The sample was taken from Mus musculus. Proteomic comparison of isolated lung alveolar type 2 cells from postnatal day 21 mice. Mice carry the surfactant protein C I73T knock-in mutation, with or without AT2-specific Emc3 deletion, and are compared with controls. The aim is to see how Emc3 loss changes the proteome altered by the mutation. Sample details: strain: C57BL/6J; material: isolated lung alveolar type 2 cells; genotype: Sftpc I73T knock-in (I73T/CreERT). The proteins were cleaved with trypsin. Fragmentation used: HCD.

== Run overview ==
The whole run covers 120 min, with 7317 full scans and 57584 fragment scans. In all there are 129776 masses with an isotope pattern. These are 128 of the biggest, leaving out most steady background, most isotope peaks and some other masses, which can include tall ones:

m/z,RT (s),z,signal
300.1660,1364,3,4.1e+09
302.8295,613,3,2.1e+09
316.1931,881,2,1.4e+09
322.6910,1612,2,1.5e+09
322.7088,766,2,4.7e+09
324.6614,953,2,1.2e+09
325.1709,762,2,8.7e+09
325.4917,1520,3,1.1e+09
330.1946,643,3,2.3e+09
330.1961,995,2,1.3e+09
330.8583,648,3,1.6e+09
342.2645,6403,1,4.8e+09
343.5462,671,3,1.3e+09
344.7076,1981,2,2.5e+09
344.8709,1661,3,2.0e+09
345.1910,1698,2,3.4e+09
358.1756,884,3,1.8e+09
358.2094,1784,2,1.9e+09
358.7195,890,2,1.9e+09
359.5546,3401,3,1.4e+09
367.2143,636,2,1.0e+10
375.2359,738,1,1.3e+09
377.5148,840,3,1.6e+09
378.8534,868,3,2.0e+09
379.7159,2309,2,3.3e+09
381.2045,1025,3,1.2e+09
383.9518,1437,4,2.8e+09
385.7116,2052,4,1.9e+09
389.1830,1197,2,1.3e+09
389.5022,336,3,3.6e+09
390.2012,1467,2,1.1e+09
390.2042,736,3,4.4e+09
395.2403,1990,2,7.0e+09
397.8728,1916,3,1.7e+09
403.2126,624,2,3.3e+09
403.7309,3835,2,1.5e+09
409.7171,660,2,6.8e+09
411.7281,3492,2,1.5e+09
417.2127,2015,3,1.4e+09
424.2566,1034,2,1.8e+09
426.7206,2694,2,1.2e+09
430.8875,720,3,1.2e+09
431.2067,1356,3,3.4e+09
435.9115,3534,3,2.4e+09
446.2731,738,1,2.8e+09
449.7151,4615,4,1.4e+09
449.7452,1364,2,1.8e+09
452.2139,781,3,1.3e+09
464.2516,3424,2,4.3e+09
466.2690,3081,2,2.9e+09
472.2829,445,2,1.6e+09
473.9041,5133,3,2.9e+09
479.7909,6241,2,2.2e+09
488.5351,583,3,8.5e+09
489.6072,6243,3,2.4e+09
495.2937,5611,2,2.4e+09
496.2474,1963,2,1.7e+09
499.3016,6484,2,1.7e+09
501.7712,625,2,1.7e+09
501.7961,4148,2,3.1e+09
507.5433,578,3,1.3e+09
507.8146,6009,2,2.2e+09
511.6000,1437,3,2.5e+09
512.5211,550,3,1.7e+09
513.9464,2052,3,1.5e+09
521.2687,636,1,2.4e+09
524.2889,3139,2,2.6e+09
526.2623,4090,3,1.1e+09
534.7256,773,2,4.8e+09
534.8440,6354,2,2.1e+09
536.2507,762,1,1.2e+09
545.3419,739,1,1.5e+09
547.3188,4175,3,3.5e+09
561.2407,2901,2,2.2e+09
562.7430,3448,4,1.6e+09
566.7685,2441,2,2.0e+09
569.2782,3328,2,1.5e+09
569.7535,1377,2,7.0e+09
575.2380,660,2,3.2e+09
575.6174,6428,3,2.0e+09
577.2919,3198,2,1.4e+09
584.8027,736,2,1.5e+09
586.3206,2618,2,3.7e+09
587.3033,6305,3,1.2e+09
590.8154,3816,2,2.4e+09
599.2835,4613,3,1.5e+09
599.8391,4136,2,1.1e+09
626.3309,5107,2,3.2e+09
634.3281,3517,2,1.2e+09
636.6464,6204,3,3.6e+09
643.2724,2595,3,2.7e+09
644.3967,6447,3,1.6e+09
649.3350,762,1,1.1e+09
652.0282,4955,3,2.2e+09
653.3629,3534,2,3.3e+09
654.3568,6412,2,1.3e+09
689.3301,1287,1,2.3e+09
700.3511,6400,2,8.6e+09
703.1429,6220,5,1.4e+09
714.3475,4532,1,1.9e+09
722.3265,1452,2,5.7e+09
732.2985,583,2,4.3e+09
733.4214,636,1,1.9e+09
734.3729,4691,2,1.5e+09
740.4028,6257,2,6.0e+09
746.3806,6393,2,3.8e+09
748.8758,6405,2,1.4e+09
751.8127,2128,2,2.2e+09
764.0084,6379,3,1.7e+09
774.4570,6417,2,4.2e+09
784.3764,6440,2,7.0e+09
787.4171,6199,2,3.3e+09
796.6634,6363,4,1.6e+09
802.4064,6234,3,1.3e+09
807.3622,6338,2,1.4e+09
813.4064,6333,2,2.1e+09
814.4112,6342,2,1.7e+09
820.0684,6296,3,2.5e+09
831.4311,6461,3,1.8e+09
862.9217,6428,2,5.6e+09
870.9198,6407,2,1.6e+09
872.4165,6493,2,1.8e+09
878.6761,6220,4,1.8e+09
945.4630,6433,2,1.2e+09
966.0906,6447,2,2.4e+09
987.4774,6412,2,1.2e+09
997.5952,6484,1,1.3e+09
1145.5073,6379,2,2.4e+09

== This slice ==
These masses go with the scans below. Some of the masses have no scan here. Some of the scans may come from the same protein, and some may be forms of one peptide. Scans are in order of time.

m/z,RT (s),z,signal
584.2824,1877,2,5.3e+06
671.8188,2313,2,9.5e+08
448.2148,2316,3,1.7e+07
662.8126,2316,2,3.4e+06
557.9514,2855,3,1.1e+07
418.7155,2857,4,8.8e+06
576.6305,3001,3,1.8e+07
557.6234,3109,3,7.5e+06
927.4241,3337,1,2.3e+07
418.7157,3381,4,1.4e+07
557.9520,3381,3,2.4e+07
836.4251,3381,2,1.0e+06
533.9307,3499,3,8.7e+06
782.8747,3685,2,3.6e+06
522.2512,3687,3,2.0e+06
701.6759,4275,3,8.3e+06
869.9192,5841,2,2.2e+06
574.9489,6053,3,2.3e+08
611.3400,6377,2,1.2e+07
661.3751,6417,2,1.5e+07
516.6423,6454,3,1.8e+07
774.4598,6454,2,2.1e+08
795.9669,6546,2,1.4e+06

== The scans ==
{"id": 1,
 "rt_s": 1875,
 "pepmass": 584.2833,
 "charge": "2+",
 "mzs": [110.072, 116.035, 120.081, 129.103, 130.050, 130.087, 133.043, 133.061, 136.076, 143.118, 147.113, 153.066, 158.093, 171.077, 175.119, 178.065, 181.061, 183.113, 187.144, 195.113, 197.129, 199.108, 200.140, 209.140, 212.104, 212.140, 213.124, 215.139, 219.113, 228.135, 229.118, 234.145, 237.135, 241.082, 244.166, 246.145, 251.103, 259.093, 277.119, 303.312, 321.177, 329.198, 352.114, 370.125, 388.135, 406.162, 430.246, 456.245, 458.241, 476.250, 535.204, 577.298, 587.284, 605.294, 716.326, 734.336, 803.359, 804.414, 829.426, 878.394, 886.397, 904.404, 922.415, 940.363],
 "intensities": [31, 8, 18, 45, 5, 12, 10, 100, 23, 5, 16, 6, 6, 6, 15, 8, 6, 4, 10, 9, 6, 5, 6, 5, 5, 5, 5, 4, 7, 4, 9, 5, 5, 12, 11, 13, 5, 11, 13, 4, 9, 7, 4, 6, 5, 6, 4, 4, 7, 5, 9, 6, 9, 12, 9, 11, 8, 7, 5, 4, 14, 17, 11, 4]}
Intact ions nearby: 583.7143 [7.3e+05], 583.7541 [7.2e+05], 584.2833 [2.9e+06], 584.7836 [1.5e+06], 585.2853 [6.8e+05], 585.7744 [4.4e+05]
Proposed sequence: KAFEEESTLN - 0.99
From: Chitinase-like protein 4 (Chil4, Q91Z98)
Fragment annotation:
116.035  y1-NH3
120.081  immonium F
133.061  y1
183.113  b2-NH3
200.140  b2
228.135  y2-H2O
229.118  y2-NH3
246.145  y2
329.198  b3-H2O
370.125  internal EEE-H2O
388.135  internal EEE
406.162  internal FEE
458.241  b4-H2O
476.250  b4
535.204  internal FEEE
577.298  a5
587.284  b5-H2O
605.294  b5
716.326  b6-H2O
734.336  b6
803.359  b7-H2O
904.404  b8-H2O
922.415  b8

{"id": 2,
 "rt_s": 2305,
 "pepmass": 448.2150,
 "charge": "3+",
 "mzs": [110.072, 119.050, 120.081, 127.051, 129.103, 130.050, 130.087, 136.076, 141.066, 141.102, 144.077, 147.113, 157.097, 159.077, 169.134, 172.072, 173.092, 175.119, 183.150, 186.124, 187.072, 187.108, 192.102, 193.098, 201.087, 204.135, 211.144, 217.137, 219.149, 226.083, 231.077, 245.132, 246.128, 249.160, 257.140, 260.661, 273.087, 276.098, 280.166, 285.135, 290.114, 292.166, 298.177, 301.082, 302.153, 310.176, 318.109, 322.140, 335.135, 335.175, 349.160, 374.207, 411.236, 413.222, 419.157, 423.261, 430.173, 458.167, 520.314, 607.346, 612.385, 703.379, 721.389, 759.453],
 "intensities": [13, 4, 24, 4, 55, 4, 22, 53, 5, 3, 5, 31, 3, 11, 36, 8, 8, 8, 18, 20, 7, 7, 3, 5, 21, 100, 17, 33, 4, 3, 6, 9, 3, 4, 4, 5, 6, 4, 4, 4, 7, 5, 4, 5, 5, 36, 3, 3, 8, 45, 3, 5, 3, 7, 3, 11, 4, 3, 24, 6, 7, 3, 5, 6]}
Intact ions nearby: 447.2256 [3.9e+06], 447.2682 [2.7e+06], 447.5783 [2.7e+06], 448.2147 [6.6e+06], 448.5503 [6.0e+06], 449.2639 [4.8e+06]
Proposed sequence: NGYTGENSPLYK - 0.99
From: Chitinase-like protein 4 (Chil4, Q91Z98)
Fragment annotation:
129.103  y1-H2O
130.087  y1-NH3
136.076  immonium Y
144.077  a2
147.113  y1
172.072  b2
260.661  y4^2
280.166  internal SPL-H2O
292.166  y2-H2O
298.177  internal SPL
310.176  y2
318.109  b3-NH3
322.140  internal GYT
335.135  b3
374.207  internal PLY
419.157  b4-NH3
423.261  y3
520.314  y4
607.346  y5
703.379  y6-H2O
721.389  y6

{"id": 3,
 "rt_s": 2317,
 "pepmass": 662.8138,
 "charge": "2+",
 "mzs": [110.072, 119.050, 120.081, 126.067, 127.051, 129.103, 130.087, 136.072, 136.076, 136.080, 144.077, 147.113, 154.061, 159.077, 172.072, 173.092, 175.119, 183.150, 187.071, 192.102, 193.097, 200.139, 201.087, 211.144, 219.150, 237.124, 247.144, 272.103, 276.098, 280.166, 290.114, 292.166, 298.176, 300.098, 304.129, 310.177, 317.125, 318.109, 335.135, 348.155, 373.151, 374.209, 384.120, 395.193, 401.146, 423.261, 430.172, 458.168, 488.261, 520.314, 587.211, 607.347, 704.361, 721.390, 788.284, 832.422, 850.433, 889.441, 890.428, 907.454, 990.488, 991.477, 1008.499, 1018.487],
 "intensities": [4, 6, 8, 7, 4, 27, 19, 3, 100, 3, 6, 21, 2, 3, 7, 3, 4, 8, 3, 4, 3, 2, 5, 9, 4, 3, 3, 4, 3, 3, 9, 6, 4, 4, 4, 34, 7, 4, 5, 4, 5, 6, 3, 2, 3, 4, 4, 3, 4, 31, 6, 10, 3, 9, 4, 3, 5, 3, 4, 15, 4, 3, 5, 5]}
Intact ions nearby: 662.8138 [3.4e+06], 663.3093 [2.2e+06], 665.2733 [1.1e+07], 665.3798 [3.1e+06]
Compared with scan 2, this peptide measures about 18.01 Da lighter. The peaks in common include scan 2's b2, b3, y1, y2, y3, y4, y5 and y6.
Proposed sequence: NGYT(-18.01)GENSPLYK - 0.60
From: Chitinase-like protein 4 (Chil4, Q91Z98), if the peptide is right
Fragment annotation:
129.103  y1-H2O
130.087  y1-NH3
136.076  immonium Y
144.077  a2
147.113  y1
154.061  b2-H2O
159.077  internal GE-CO
172.072  b2
183.150  internal PL-CO
187.071  internal GE
211.144  internal PL
280.166  internal SPL-H2O
292.166  y2-H2O
298.176  internal SPL
304.129  internal GYT(-18.01)
310.177  y2
317.125  b3-H2O
318.109  b3-NH3
335.135  b3
374.209  internal PLY
401.146  b4-NH3
423.261  y3
458.168  b5-NH3
520.314  y4
587.211  b6-NH3
607.347  y5
704.361  y6-NH3
721.390  y6
788.284  b8-NH3
832.422  y7-H2O
850.433  y7
889.441  y8-H2O
890.428  y8-NH3
907.454  y8
990.488  y9

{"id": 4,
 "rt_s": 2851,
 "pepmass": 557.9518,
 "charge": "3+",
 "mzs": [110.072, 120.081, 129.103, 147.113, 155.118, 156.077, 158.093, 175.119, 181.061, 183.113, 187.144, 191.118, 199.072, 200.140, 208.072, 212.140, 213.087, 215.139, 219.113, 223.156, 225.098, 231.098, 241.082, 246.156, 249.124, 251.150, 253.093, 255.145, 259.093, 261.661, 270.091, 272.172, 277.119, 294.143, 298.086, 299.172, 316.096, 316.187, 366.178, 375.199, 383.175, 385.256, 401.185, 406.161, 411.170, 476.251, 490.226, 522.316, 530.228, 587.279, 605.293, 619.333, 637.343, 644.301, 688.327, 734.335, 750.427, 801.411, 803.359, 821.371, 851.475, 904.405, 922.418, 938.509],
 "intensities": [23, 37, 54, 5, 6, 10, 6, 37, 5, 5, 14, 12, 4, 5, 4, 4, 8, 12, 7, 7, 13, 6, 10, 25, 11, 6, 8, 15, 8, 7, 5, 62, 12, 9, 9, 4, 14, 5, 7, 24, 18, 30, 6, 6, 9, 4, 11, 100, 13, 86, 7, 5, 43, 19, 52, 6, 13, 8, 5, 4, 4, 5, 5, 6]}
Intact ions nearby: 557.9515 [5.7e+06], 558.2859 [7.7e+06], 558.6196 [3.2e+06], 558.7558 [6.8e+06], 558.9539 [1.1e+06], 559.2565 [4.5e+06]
Compared with scan 1, this peptide measures about 504.28 Da heavier. Shared peaks include scan 1's b2, b4, b5, b6 and b8. Moved by the same mass: scan 1's y1 to 637.343 (y5 here), y2 to 750.427 (y6 here).
Proposed sequence: KAFEEESTLN(+0.98)HIPR - 0.99
From: Chitinase-like protein 4 (Chil4, Q91Z98)
Fragment annotation:
110.072  immonium H
120.081  immonium F
158.093  y1-NH3
175.119  y1
183.113  b2-NH3
187.144  internal TL-CO
191.118  internal AF-CO
200.140  b2
215.139  internal TL
219.113  internal AF
223.156  internal HI-CO
225.098  internal N(+0.98)H-CO
231.098  internal EE-CO
241.082  internal EE-H2O
249.124  internal FE-CO
251.150  internal HI
253.093  internal N(+0.98)H
255.145  y2-NH3
259.093  internal EE
261.661  y4^2
272.172  y2
277.119  internal FE
294.143  b5-H2O^2
366.178  internal LN(+0.98)H
385.256  y3
406.161  internal FEE
476.251  b4
522.316  y4
587.279  b5-H2O
605.293  b5
637.343  y5
644.301  b11^2
734.335  b6
750.427  y6
803.359  b7-H2O
821.371  b7
851.475  y7
904.405  b8-H2O
922.418  b8
938.509  y8

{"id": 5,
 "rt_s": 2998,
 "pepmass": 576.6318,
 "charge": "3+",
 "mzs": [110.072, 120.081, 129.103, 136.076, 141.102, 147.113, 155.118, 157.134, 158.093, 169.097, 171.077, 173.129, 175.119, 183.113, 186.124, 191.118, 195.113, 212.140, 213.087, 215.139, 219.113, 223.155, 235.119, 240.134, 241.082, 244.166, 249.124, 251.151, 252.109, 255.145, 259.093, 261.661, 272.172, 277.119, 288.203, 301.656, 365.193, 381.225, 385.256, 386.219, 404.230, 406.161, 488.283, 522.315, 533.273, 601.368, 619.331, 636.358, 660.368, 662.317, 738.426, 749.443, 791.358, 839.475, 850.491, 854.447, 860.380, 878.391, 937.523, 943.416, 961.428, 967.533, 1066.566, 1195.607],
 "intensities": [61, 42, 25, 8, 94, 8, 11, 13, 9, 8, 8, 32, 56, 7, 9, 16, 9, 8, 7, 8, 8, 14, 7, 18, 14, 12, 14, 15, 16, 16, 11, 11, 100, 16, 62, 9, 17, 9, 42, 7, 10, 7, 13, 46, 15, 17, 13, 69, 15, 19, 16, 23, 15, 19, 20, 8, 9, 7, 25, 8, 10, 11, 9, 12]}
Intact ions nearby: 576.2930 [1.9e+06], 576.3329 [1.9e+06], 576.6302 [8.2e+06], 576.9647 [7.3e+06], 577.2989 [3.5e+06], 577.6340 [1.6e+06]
Compared with scan 4, the neutral mass is about 56.04 Da heavier. Shared peaks include that scan's y1, y2, y3, y4 and y4^2.
Proposed sequence: (+57.02)-KAFEEESTLNHIPR - 0.60; K(+57.02)AFEEESTLNHIPR - 0.30
Localization is not certain.
From: Chitinase-like protein 4 (Chil4, Q91Z98)
Fragment annotation (best match):
110.072  immonium H
120.081  b2-H2O^2
158.093  y1-NH3
175.119  y1
186.124  b1
191.118  internal AF-CO
215.139  internal TL
219.113  internal AF
223.155  internal HI-CO
240.134  b2-NH3
241.082  internal EE-H2O
249.124  internal FE-CO
251.151  internal HI
252.109  internal NH
255.145  y2-NH3
259.093  internal EE
261.661  y4^2
272.172  y2
277.119  internal FE
365.193  internal LNH
385.256  y3
386.219  b3-H2O
404.230  b3
406.161  internal FEE
522.315  y4
533.273  b4
619.331  y5-NH3
636.358  y5
662.317  b5
749.443  y6
791.358  b6
850.491  y7
860.380  b7-H2O
878.391  b7
937.523  y8
961.428  b8-H2O
1066.566  y9
1195.607  y10

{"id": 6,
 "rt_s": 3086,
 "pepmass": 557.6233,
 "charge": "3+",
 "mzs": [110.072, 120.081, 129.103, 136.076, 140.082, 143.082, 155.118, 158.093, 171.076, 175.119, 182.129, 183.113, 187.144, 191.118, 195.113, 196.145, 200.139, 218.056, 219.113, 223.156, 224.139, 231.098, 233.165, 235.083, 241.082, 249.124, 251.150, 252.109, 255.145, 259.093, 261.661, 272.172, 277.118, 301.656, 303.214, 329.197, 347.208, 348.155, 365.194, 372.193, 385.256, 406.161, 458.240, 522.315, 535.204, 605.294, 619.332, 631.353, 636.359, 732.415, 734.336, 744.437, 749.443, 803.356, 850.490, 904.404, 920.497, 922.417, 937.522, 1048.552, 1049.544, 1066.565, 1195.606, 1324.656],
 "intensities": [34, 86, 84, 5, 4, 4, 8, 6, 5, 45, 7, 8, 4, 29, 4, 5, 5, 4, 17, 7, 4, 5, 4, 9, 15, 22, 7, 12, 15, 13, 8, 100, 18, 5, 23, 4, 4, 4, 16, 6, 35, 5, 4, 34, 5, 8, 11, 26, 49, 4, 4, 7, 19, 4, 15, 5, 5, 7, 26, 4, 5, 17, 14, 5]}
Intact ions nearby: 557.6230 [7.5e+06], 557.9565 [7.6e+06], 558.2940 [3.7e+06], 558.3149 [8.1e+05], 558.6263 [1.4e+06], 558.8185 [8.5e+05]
Compared with scan 4, the neutral mass is about 0.99 Da lighter. Recurring here: scan 4's b5, b6, b8, y1, y2, y3, y4 and y4^2. Shifted by that mass: that scan's y5 to 636.359, y6 to 749.443, y7 to 850.490, y8 to 937.522.
Proposed sequence: KAFEEESTLNHIPR - 0.99
From: Chitinase-like protein 4 (Chil4, Q91Z98)
Fragment annotation:
110.072  immonium H
120.081  immonium F
158.093  y1-NH3
175.119  y1
182.129  b2-H2O
183.113  b2-NH3
191.118  internal AF-CO
200.139  b2
219.113  internal AF
223.156  internal HI-CO
231.098  internal EE-CO
241.082  internal EE-H2O
249.124  internal FE-CO
251.150  internal HI
252.109  internal NH
255.145  y2-NH3
259.093  internal EE
261.661  y4^2
272.172  y2
277.118  internal FE
329.197  b3-H2O
347.208  b3
348.155  internal AFE
365.194  internal LNH
385.256  y3
406.161  internal FEE
458.240  b4-H2O
522.315  y4
535.204  internal FEEE
605.294  b5
619.332  y5-NH3
636.359  y5
732.415  y6-NH3
734.336  b6
749.443  y6
803.356  b7-H2O
850.490  y7
904.404  b8-H2O
920.497  y8-NH3
922.417  b8
937.522  y8
1048.552  y9-H2O
1049.544  y9-NH3
1066.565  y9
1195.606  y10
1324.656  y11

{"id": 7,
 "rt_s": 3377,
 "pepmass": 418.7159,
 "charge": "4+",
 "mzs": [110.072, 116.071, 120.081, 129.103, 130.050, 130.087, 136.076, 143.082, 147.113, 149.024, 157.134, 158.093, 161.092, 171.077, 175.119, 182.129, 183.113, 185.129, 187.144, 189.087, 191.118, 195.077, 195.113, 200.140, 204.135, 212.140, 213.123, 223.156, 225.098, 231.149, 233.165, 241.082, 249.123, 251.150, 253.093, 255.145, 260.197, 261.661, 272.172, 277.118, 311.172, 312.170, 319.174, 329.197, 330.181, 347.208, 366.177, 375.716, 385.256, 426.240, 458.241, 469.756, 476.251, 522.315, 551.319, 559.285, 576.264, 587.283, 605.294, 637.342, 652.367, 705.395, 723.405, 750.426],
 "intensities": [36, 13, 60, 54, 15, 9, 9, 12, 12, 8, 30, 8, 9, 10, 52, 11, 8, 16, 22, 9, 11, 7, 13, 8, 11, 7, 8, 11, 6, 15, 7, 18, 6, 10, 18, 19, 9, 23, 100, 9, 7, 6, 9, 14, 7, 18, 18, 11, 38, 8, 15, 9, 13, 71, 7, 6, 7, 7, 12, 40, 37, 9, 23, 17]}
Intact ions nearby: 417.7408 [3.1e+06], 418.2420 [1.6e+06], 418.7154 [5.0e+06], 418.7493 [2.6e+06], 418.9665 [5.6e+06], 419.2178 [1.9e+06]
The same neutral mass as scan 4, at another charge, but 9 min later. Recurring here: that scan's b5, y1, y2, y3, y4, y4^2, y5 and y6.
Proposed sequence: KAFEEESTLN(+0.98)HIPR - 0.99
From: Chitinase-like protein 4 (Chil4, Q91Z98)
Fragment annotation:
110.072  immonium H
120.081  immonium F
158.093  y1-NH3
161.092  internal ST-CO
171.077  internal ST-H2O
175.119  y1
182.129  b2-H2O
183.113  b2-NH3
189.087  internal ST
200.140  b2
223.156  internal HI-CO
225.098  internal N(+0.98)H-CO
249.123  internal FE-CO
251.150  internal HI
253.093  internal N(+0.98)H
255.145  y2-NH3
261.661  y4^2
272.172  y2
277.118  internal FE
319.174  y5^2
329.197  b3-H2O
330.181  b3-NH3
347.208  b3
366.177  internal LN(+0.98)H
375.716  y6^2
385.256  y3
426.240  y7^2
458.241  b4-H2O
469.756  y8^2
476.251  b4
522.315  y4
587.283  b5-H2O
605.294  b5
637.342  y5
750.426  y6

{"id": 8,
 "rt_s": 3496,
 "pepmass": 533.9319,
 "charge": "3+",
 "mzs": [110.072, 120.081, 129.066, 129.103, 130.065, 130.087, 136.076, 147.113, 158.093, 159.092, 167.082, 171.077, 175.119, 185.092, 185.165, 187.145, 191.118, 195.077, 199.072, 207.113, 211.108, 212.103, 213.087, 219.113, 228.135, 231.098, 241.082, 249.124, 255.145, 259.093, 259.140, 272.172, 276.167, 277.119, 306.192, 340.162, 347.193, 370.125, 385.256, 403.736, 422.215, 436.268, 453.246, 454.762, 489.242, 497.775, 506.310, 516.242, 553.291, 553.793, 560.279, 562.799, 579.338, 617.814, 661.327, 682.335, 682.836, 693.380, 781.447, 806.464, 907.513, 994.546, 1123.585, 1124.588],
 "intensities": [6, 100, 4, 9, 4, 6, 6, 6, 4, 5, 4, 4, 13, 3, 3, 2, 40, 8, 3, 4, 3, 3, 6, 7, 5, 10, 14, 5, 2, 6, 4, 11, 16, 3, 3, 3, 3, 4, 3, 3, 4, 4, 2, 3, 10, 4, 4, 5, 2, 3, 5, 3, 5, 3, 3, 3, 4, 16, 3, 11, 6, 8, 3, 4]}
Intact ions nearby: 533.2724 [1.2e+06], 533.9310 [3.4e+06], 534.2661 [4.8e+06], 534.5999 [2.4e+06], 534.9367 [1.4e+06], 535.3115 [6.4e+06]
Compared with scan 6, the neutral mass is about 71.07 Da lighter. Recurring here: that scan's y1, y2 and y3.
Proposed sequence: AFEEESTLNH(+57.02)IPR - 0.90
From: Chitinase-like protein 4 (Chil4, Q91Z98)
Fragment annotation:
110.072  immonium H
120.081  immonium F
158.093  y1-NH3
175.119  y1
191.118  a2
219.113  b2
228.135  internal LN
231.098  internal EE-CO
241.082  internal EE-H2O
249.124  internal FE-CO
255.145  y2-NH3
259.093  internal EE
272.172  y2
277.119  internal FE
347.193  y5^2
385.256  y3
403.736  y6^2
422.215  internal LNH(+57.02)
497.775  y8^2
553.291  y9-H2O^2
553.793  y9-H2O^2 isotope
579.338  y4
617.814  y10-H2O^2
682.335  y11-H2O^2
682.836  y11-H2O^2 isotope
693.380  y5
806.464  y6
907.513  y7
994.546  y8
1123.585  y9
1124.588  y9 isotope

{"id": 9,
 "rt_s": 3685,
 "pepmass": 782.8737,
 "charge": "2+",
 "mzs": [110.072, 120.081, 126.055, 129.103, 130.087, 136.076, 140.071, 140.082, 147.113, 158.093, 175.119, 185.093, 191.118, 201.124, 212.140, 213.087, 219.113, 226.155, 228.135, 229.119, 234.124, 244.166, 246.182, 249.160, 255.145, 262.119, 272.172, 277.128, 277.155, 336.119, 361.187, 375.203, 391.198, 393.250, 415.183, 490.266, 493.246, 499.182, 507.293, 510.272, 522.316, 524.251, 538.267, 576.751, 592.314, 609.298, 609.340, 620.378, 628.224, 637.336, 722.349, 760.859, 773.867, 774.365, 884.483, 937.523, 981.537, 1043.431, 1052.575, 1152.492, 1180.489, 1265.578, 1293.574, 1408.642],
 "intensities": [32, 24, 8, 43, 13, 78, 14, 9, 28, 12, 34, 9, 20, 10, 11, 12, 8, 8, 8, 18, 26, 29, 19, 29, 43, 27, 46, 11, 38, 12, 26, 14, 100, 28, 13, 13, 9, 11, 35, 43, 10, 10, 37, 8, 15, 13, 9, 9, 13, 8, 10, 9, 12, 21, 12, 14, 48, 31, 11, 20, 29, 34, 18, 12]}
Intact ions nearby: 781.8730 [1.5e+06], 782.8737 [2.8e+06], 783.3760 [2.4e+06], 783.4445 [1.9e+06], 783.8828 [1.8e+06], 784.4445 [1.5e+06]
Compared with scan 8, this peptide measures about 35.04 Da lighter. Shared peaks include that scan's b2, y1 and y2.
Proposed sequence: AFEEESTLNHIPR, carrying a sodium ion in place of a proton (+21.982 Da) at an undetermined site - 0.90
From: Chitinase-like protein 4 (Chil4, Q91Z98)
Fragment annotation:
110.072  immonium H
120.081  immonium F
158.093  y1-NH3
175.119  y1
191.118  a2
219.113  b2
255.145  y2-NH3
272.172  y2
499.182  b4
522.316  y4
628.224  b5
773.867  precursor-H2O^2
774.365  precursor-NH3^2
937.523  y8
1043.431  b9
1152.492  a10
1180.489  b10
1265.578  a11
1293.574  b11

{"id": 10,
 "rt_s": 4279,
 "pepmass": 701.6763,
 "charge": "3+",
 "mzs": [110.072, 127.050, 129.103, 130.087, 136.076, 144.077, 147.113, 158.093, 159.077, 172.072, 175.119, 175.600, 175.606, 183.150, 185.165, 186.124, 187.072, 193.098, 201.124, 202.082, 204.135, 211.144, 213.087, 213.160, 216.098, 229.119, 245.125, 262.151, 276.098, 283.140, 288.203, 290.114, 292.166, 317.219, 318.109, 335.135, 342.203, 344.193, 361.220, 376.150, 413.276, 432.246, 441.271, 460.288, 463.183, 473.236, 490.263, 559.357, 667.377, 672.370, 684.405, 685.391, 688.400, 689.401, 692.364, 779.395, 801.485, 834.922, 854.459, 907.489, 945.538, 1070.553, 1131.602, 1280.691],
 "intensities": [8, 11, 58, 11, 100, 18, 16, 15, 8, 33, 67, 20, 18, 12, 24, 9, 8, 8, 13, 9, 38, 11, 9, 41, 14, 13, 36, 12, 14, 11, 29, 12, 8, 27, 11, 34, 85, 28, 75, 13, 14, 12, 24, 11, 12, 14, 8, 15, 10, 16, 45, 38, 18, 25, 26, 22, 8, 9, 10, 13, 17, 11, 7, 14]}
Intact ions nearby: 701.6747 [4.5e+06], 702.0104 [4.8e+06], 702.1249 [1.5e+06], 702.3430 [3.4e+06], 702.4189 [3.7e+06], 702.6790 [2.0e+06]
Relative to scan 2, this peptide measures about 760.38 Da heavier. The peaks in common include scan 2's b2, b3 and y1. Moved by the same mass: scan 2's y2 to 1070.553 (y9 here), y4 to 1280.691 (y11 here).
Proposed sequence: NGYTGENSPLYKSPYDIGK - 0.99
From: Chitinase-like protein 4 (Chil4, Q91Z98)
Fragment annotation:
129.103  y1-H2O
130.087  y1-NH3
136.076  immonium Y
144.077  a2
147.113  y1
172.072  b2
186.124  y2-H2O
204.135  y2
317.219  y3
318.109  b3-NH3
335.135  b3
376.150  internal PYD
432.246  y4
463.183  internal SPYD
692.364  y6
779.395  y7
907.489  y8
1070.553  y9
1280.691  y11

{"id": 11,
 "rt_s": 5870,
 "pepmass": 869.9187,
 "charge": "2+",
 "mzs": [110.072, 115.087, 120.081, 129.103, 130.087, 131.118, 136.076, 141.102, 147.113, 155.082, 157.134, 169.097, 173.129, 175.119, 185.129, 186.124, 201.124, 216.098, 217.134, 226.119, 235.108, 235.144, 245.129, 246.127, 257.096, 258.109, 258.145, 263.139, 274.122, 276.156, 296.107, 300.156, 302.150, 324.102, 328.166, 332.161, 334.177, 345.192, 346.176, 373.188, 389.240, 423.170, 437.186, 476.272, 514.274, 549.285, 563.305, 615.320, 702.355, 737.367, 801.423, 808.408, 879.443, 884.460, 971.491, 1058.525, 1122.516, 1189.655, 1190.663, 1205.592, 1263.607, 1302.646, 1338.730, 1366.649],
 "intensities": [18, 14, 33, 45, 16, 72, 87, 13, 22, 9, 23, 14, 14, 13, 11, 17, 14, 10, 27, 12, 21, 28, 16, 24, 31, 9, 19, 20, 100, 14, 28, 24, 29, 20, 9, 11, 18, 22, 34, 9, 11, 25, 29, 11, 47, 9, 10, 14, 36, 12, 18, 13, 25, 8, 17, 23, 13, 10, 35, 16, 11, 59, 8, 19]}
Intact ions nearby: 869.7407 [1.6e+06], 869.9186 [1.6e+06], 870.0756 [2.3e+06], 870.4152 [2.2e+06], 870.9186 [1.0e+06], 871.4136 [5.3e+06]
Proposed sequence: FGPAPFSSM(+15.99)VSTPQNR - 0.99
From: Chitinase-like protein 4 (Chil4, Q91Z98)
Fragment annotation:
120.081  immonium F
175.119  y1
302.150  b3
345.192  a4
373.188  b4
514.274  y4
615.320  y5
702.355  y6
801.423  y7
884.460  y8-CH4SO
971.491  y9-CH4SO
1058.525  y10-CH4SO
1122.516  y10
1205.592  y11-CH4SO
1302.646  y12-CH4SO
1366.649  y12

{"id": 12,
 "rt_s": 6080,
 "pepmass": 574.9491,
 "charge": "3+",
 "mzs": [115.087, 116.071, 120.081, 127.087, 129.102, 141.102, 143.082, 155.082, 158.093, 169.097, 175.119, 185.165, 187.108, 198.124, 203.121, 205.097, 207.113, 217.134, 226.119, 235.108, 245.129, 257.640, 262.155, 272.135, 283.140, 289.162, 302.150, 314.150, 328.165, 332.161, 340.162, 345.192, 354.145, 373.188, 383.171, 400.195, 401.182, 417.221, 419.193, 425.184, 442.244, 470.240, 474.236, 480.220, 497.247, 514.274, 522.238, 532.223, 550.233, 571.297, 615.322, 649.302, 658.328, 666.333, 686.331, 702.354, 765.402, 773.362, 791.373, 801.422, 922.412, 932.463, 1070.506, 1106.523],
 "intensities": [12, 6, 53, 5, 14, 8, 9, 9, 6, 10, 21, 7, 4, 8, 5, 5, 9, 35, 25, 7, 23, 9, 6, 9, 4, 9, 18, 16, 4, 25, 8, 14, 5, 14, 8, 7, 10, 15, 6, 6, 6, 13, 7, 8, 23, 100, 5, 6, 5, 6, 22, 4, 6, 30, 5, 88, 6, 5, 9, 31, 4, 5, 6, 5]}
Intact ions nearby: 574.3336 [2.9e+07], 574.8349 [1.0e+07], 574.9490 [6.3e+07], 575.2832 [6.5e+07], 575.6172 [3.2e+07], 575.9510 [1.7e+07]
Against scan 11, this peptide measures about 16.00 Da lighter. Shared peaks include that scan's b3, b4, y1, y4, y5, y6 and y7. Shifted by that mass: that scan's y10 to 1106.523.
Proposed sequence: FGPAPFSSMVSTPQNR - 0.99
From: Chitinase-like protein 4 (Chil4, Q91Z98)
Fragment annotation:
120.081  immonium F
127.087  internal GP-CO
141.102  internal PA-CO
155.082  internal GP
158.093  y1-NH3
169.097  internal PA
175.119  y1
187.108  internal VS
198.124  internal PQ-CO
205.097  b2
207.113  internal FS-CO
217.134  internal PF-CO
226.119  internal PQ
235.108  internal FS
245.129  internal PF
257.640  y4^2
272.135  y2-NH3
289.162  y2
302.150  b3
314.150  internal PFS-H2O
332.161  internal PFS
340.162  internal PQN
345.192  a4
373.188  b4
400.195  y3-NH3
417.221  y3
419.193  internal PFSS
442.244  a5
470.240  b5
497.247  y4-NH3
514.274  y4
550.233  internal PFSSM
615.322  y5
649.302  internal PFSSMV
686.331  b7-H2O
702.354  y6
773.362  b8-H2O
791.373  b8
801.422  y7
922.412  b9
932.463  y8
1106.523  y10

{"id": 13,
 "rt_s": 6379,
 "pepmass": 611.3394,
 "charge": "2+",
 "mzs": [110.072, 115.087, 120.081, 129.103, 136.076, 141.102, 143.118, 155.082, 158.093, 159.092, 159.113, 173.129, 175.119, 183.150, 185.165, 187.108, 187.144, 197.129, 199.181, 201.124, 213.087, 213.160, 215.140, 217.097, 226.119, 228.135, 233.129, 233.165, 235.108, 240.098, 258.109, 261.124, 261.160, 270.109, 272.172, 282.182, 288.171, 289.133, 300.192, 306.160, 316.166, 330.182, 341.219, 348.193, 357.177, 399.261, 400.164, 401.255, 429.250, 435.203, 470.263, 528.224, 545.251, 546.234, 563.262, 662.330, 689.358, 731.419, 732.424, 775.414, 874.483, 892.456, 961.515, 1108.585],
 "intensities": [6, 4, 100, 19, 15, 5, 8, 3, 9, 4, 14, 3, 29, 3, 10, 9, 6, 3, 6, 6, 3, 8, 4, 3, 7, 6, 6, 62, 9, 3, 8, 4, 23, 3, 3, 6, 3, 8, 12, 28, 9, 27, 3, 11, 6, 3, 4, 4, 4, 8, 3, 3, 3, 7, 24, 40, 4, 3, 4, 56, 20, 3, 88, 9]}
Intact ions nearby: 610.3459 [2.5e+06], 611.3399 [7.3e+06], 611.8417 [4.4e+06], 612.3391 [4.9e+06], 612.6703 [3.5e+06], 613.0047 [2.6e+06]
Proposed sequence: LFSVLVQEMR - 0.99
From: Chitinase-like protein 4 (Chil4, Q91Z98)
Fragment annotation:
120.081  immonium F
158.093  y1-NH3
159.113  internal SV-CO
175.119  y1
185.165  internal VL-CO
187.108  internal SV
213.160  internal VL
217.097  internal FS-H2O
228.135  internal VQ
233.165  a2
235.108  internal FS
240.098  internal QE-H2O
258.109  internal QE
261.160  b2
282.182  internal SVL-H2O
289.133  y2-NH3
300.192  internal SVL
306.160  y2
330.182  b3-H2O
341.219  internal LVQ
348.193  b3
357.177  internal VQE
399.261  internal SVLV
429.250  b4-H2O
435.203  y3
470.263  internal LVQE
545.251  y4-H2O
546.234  y4-NH3
563.262  y4
662.330  y5
775.414  y6
874.483  y7
961.515  y8
1108.585  y9

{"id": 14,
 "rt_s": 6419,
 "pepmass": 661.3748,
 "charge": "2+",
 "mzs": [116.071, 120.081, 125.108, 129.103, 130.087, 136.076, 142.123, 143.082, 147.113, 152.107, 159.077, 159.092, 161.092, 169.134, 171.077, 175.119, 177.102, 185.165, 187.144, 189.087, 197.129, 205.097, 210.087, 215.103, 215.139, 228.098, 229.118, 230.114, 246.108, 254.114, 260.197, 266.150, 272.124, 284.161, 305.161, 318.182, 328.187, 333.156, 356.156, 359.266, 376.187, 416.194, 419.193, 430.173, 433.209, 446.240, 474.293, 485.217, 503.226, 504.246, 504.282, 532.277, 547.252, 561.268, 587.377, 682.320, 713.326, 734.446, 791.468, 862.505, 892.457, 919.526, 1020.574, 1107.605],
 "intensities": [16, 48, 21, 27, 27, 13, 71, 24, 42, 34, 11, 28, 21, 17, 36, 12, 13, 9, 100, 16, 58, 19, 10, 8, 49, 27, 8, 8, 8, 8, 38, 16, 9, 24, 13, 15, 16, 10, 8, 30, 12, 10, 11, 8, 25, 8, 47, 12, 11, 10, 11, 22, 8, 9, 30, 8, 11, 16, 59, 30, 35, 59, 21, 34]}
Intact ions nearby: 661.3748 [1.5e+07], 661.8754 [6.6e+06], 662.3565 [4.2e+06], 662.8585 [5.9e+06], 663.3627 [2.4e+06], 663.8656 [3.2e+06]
Proposed sequence: LTSTGAGFIDVIK - 0.99
From: Chitinase-like protein 4 (Chil4, Q91Z98)
Fragment annotation:
120.081  immonium F
129.103  y1-H2O
130.087  y1-NH3
147.113  y1
159.077  internal TG
161.092  internal TS-CO
171.077  internal TS-H2O
177.102  internal GF-CO
187.144  a2
189.087  internal TS
197.129  b2-H2O
205.097  internal GF
215.103  internal DV
215.139  b2
228.098  internal STG-H2O
229.118  internal ID
230.114  internal TGA
246.108  internal STG
260.197  y2
284.161  b3-H2O
318.182  internal GFI
328.187  internal IDV
333.156  internal GAGF
359.266  y3
376.187  internal FID
433.209  internal GFID
474.293  y4
587.377  y5
734.446  y6
791.468  y7
862.505  y8
919.526  y9
1020.574  y10
1107.605  y11

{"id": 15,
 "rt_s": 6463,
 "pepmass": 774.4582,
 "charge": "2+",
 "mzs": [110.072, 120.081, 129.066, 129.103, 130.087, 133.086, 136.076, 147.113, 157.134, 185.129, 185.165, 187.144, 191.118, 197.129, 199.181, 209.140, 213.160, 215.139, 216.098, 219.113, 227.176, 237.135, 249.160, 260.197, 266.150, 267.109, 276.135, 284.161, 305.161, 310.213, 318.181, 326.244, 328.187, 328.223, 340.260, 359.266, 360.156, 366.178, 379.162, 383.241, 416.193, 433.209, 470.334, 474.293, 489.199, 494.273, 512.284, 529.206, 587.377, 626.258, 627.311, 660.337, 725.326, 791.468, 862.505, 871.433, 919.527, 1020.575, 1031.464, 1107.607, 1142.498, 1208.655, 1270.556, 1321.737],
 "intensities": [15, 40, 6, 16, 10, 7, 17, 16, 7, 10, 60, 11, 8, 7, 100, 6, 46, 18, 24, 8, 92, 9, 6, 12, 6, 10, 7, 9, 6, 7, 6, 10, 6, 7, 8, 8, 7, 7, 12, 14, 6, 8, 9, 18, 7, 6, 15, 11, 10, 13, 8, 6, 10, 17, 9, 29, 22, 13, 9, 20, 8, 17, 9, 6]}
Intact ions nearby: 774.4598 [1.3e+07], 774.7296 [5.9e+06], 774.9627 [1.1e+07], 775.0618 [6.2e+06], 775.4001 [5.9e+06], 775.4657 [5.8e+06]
Against scan 14, the neutral mass is about 226.17 Da heavier. Recurring here: scan 14's y3, y4, y5, y7, y8, y9, y10 and y11.
Proposed sequence: LLLTSTGAGFIDVIK - 0.99
From: Chitinase-like protein 4 (Chil4, Q91Z98)
Fragment annotation:
120.081  immonium F
129.066  internal GA
129.103  y1-H2O
130.087  y1-NH3
147.113  y1
185.165  internal VI-CO
187.144  internal LT-CO
197.129  internal LT-H2O
199.181  a2
213.160  internal VI
215.139  internal LT
227.176  b2
260.197  y2
276.135  internal AGF
310.213  internal LLT-H2O
318.181  internal GFI
328.187  internal IDV
328.223  internal LLT
340.260  b3
359.266  y3
433.209  internal GFID
474.293  y4
587.377  y5
791.468  y7
862.505  y8
919.527  y9
1020.575  y10
1107.607  y11
1208.655  y12
1321.737  y13

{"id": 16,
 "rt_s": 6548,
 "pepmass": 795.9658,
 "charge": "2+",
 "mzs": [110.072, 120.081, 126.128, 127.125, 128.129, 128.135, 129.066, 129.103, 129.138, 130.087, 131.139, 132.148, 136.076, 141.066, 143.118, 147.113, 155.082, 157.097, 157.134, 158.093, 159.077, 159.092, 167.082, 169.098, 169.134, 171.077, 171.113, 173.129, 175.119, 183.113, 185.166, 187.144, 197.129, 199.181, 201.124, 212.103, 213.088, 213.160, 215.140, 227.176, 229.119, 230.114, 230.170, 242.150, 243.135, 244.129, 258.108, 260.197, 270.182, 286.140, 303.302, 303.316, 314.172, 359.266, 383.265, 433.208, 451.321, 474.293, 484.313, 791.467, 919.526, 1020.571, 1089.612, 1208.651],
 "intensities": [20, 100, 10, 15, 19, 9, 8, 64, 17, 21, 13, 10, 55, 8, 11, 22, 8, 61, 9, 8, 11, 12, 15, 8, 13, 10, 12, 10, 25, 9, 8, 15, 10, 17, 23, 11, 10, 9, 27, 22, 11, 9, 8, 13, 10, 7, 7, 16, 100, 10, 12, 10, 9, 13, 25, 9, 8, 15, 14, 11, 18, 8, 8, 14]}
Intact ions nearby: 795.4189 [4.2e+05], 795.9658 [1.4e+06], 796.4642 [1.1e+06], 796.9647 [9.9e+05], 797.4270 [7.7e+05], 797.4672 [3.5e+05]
Relative to scan 15, the neutral mass is about 43.02 Da heavier. Shared peaks include scan 15's y1, y2, y3, y4, y7, y9, y10 and y12. Moved by the same mass: scan 15's b3 to 383.265.
Proposed sequence: (+43.01)-LLLTSTGAGFIDVIK - 0.90
From: Chitinase-like protein 4 (Chil4, Q91Z98)
Fragment annotation:
120.081  immonium F
129.066  internal GA
129.103  a1
130.087  y1-NH3
141.066  internal TG-H2O
147.113  y1
157.097  b1
159.077  internal TG
185.166  internal VI-CO
187.144  internal LT-CO
197.129  internal LT-H2O
199.181  internal LL-CO
201.124  internal ID-CO
212.103  internal TGA-H2O
213.160  internal VI
215.140  internal LT
227.176  internal LL
229.119  internal ID
230.114  internal TGA
260.197  y2
270.182  b2
359.266  y3
383.265  b3
433.208  internal GFID
474.293  y4
484.313  b4
791.467  y7
919.526  y9
1020.571  y10
1208.651  y12

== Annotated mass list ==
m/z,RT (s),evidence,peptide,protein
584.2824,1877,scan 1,KAFEEESTLN,Chil4
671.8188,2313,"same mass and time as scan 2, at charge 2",NGYTGENSPLYK,Chil4
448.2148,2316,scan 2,NGYTGENSPLYK,Chil4
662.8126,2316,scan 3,NGYT(-18.01)GENSPLYK (uncertain),"Chil4, if the peptide is right"
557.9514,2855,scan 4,KAFEEESTLN(+0.98)HIPR,Chil4
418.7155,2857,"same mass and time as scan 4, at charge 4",KAFEEESTLN(+0.98)HIPR,Chil4
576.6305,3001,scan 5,(+57.02)-KAFEEESTLNHIPR (site uncertain),Chil4
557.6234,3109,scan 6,KAFEEESTLNHIPR,Chil4
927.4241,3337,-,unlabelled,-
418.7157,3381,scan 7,KAFEEESTLN(+0.98)HIPR,Chil4
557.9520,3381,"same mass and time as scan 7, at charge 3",KAFEEESTLN(+0.98)HIPR,Chil4
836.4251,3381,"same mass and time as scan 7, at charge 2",KAFEEESTLN(+0.98)HIPR,Chil4
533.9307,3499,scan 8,AFEEESTLNH(+57.02)IPR,Chil4
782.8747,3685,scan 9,"AFEEESTLNHIPR plus a sodium ion in place of a proton (+21.982 Da), site not determined",Chil4
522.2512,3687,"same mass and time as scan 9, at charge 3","AFEEESTLNHIPR and a sodium ion in place of a proton (+21.982 Da), position not fixed by the fragments",Chil4
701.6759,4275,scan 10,NGYTGENSPLYKSPYDIGK,Chil4
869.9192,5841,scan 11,FGPAPFSSM(+15.99)VSTPQNR,Chil4
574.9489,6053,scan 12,FGPAPFSSMVSTPQNR,Chil4
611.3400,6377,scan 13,LFSVLVQEMR,Chil4
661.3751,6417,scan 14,LTSTGAGFIDVIK,Chil4
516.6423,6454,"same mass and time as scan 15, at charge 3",LLLTSTGAGFIDVIK,Chil4
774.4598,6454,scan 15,LLLTSTGAGFIDVIK,Chil4
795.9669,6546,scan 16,(+43.01)-LLLTSTGAGFIDVIK,Chil4

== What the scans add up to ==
- Scans 1, 2, 4, 5, 6, 7, 8, 9, 10, 11, 12, 13, 14, 15 and 16: 9 peptides of Chitinase-like protein 4 (Chil4, Q91Z98). These scans cover residues 101-116, 154-192 and 219-237 of its 402 residues. Scan 3 may belong here too.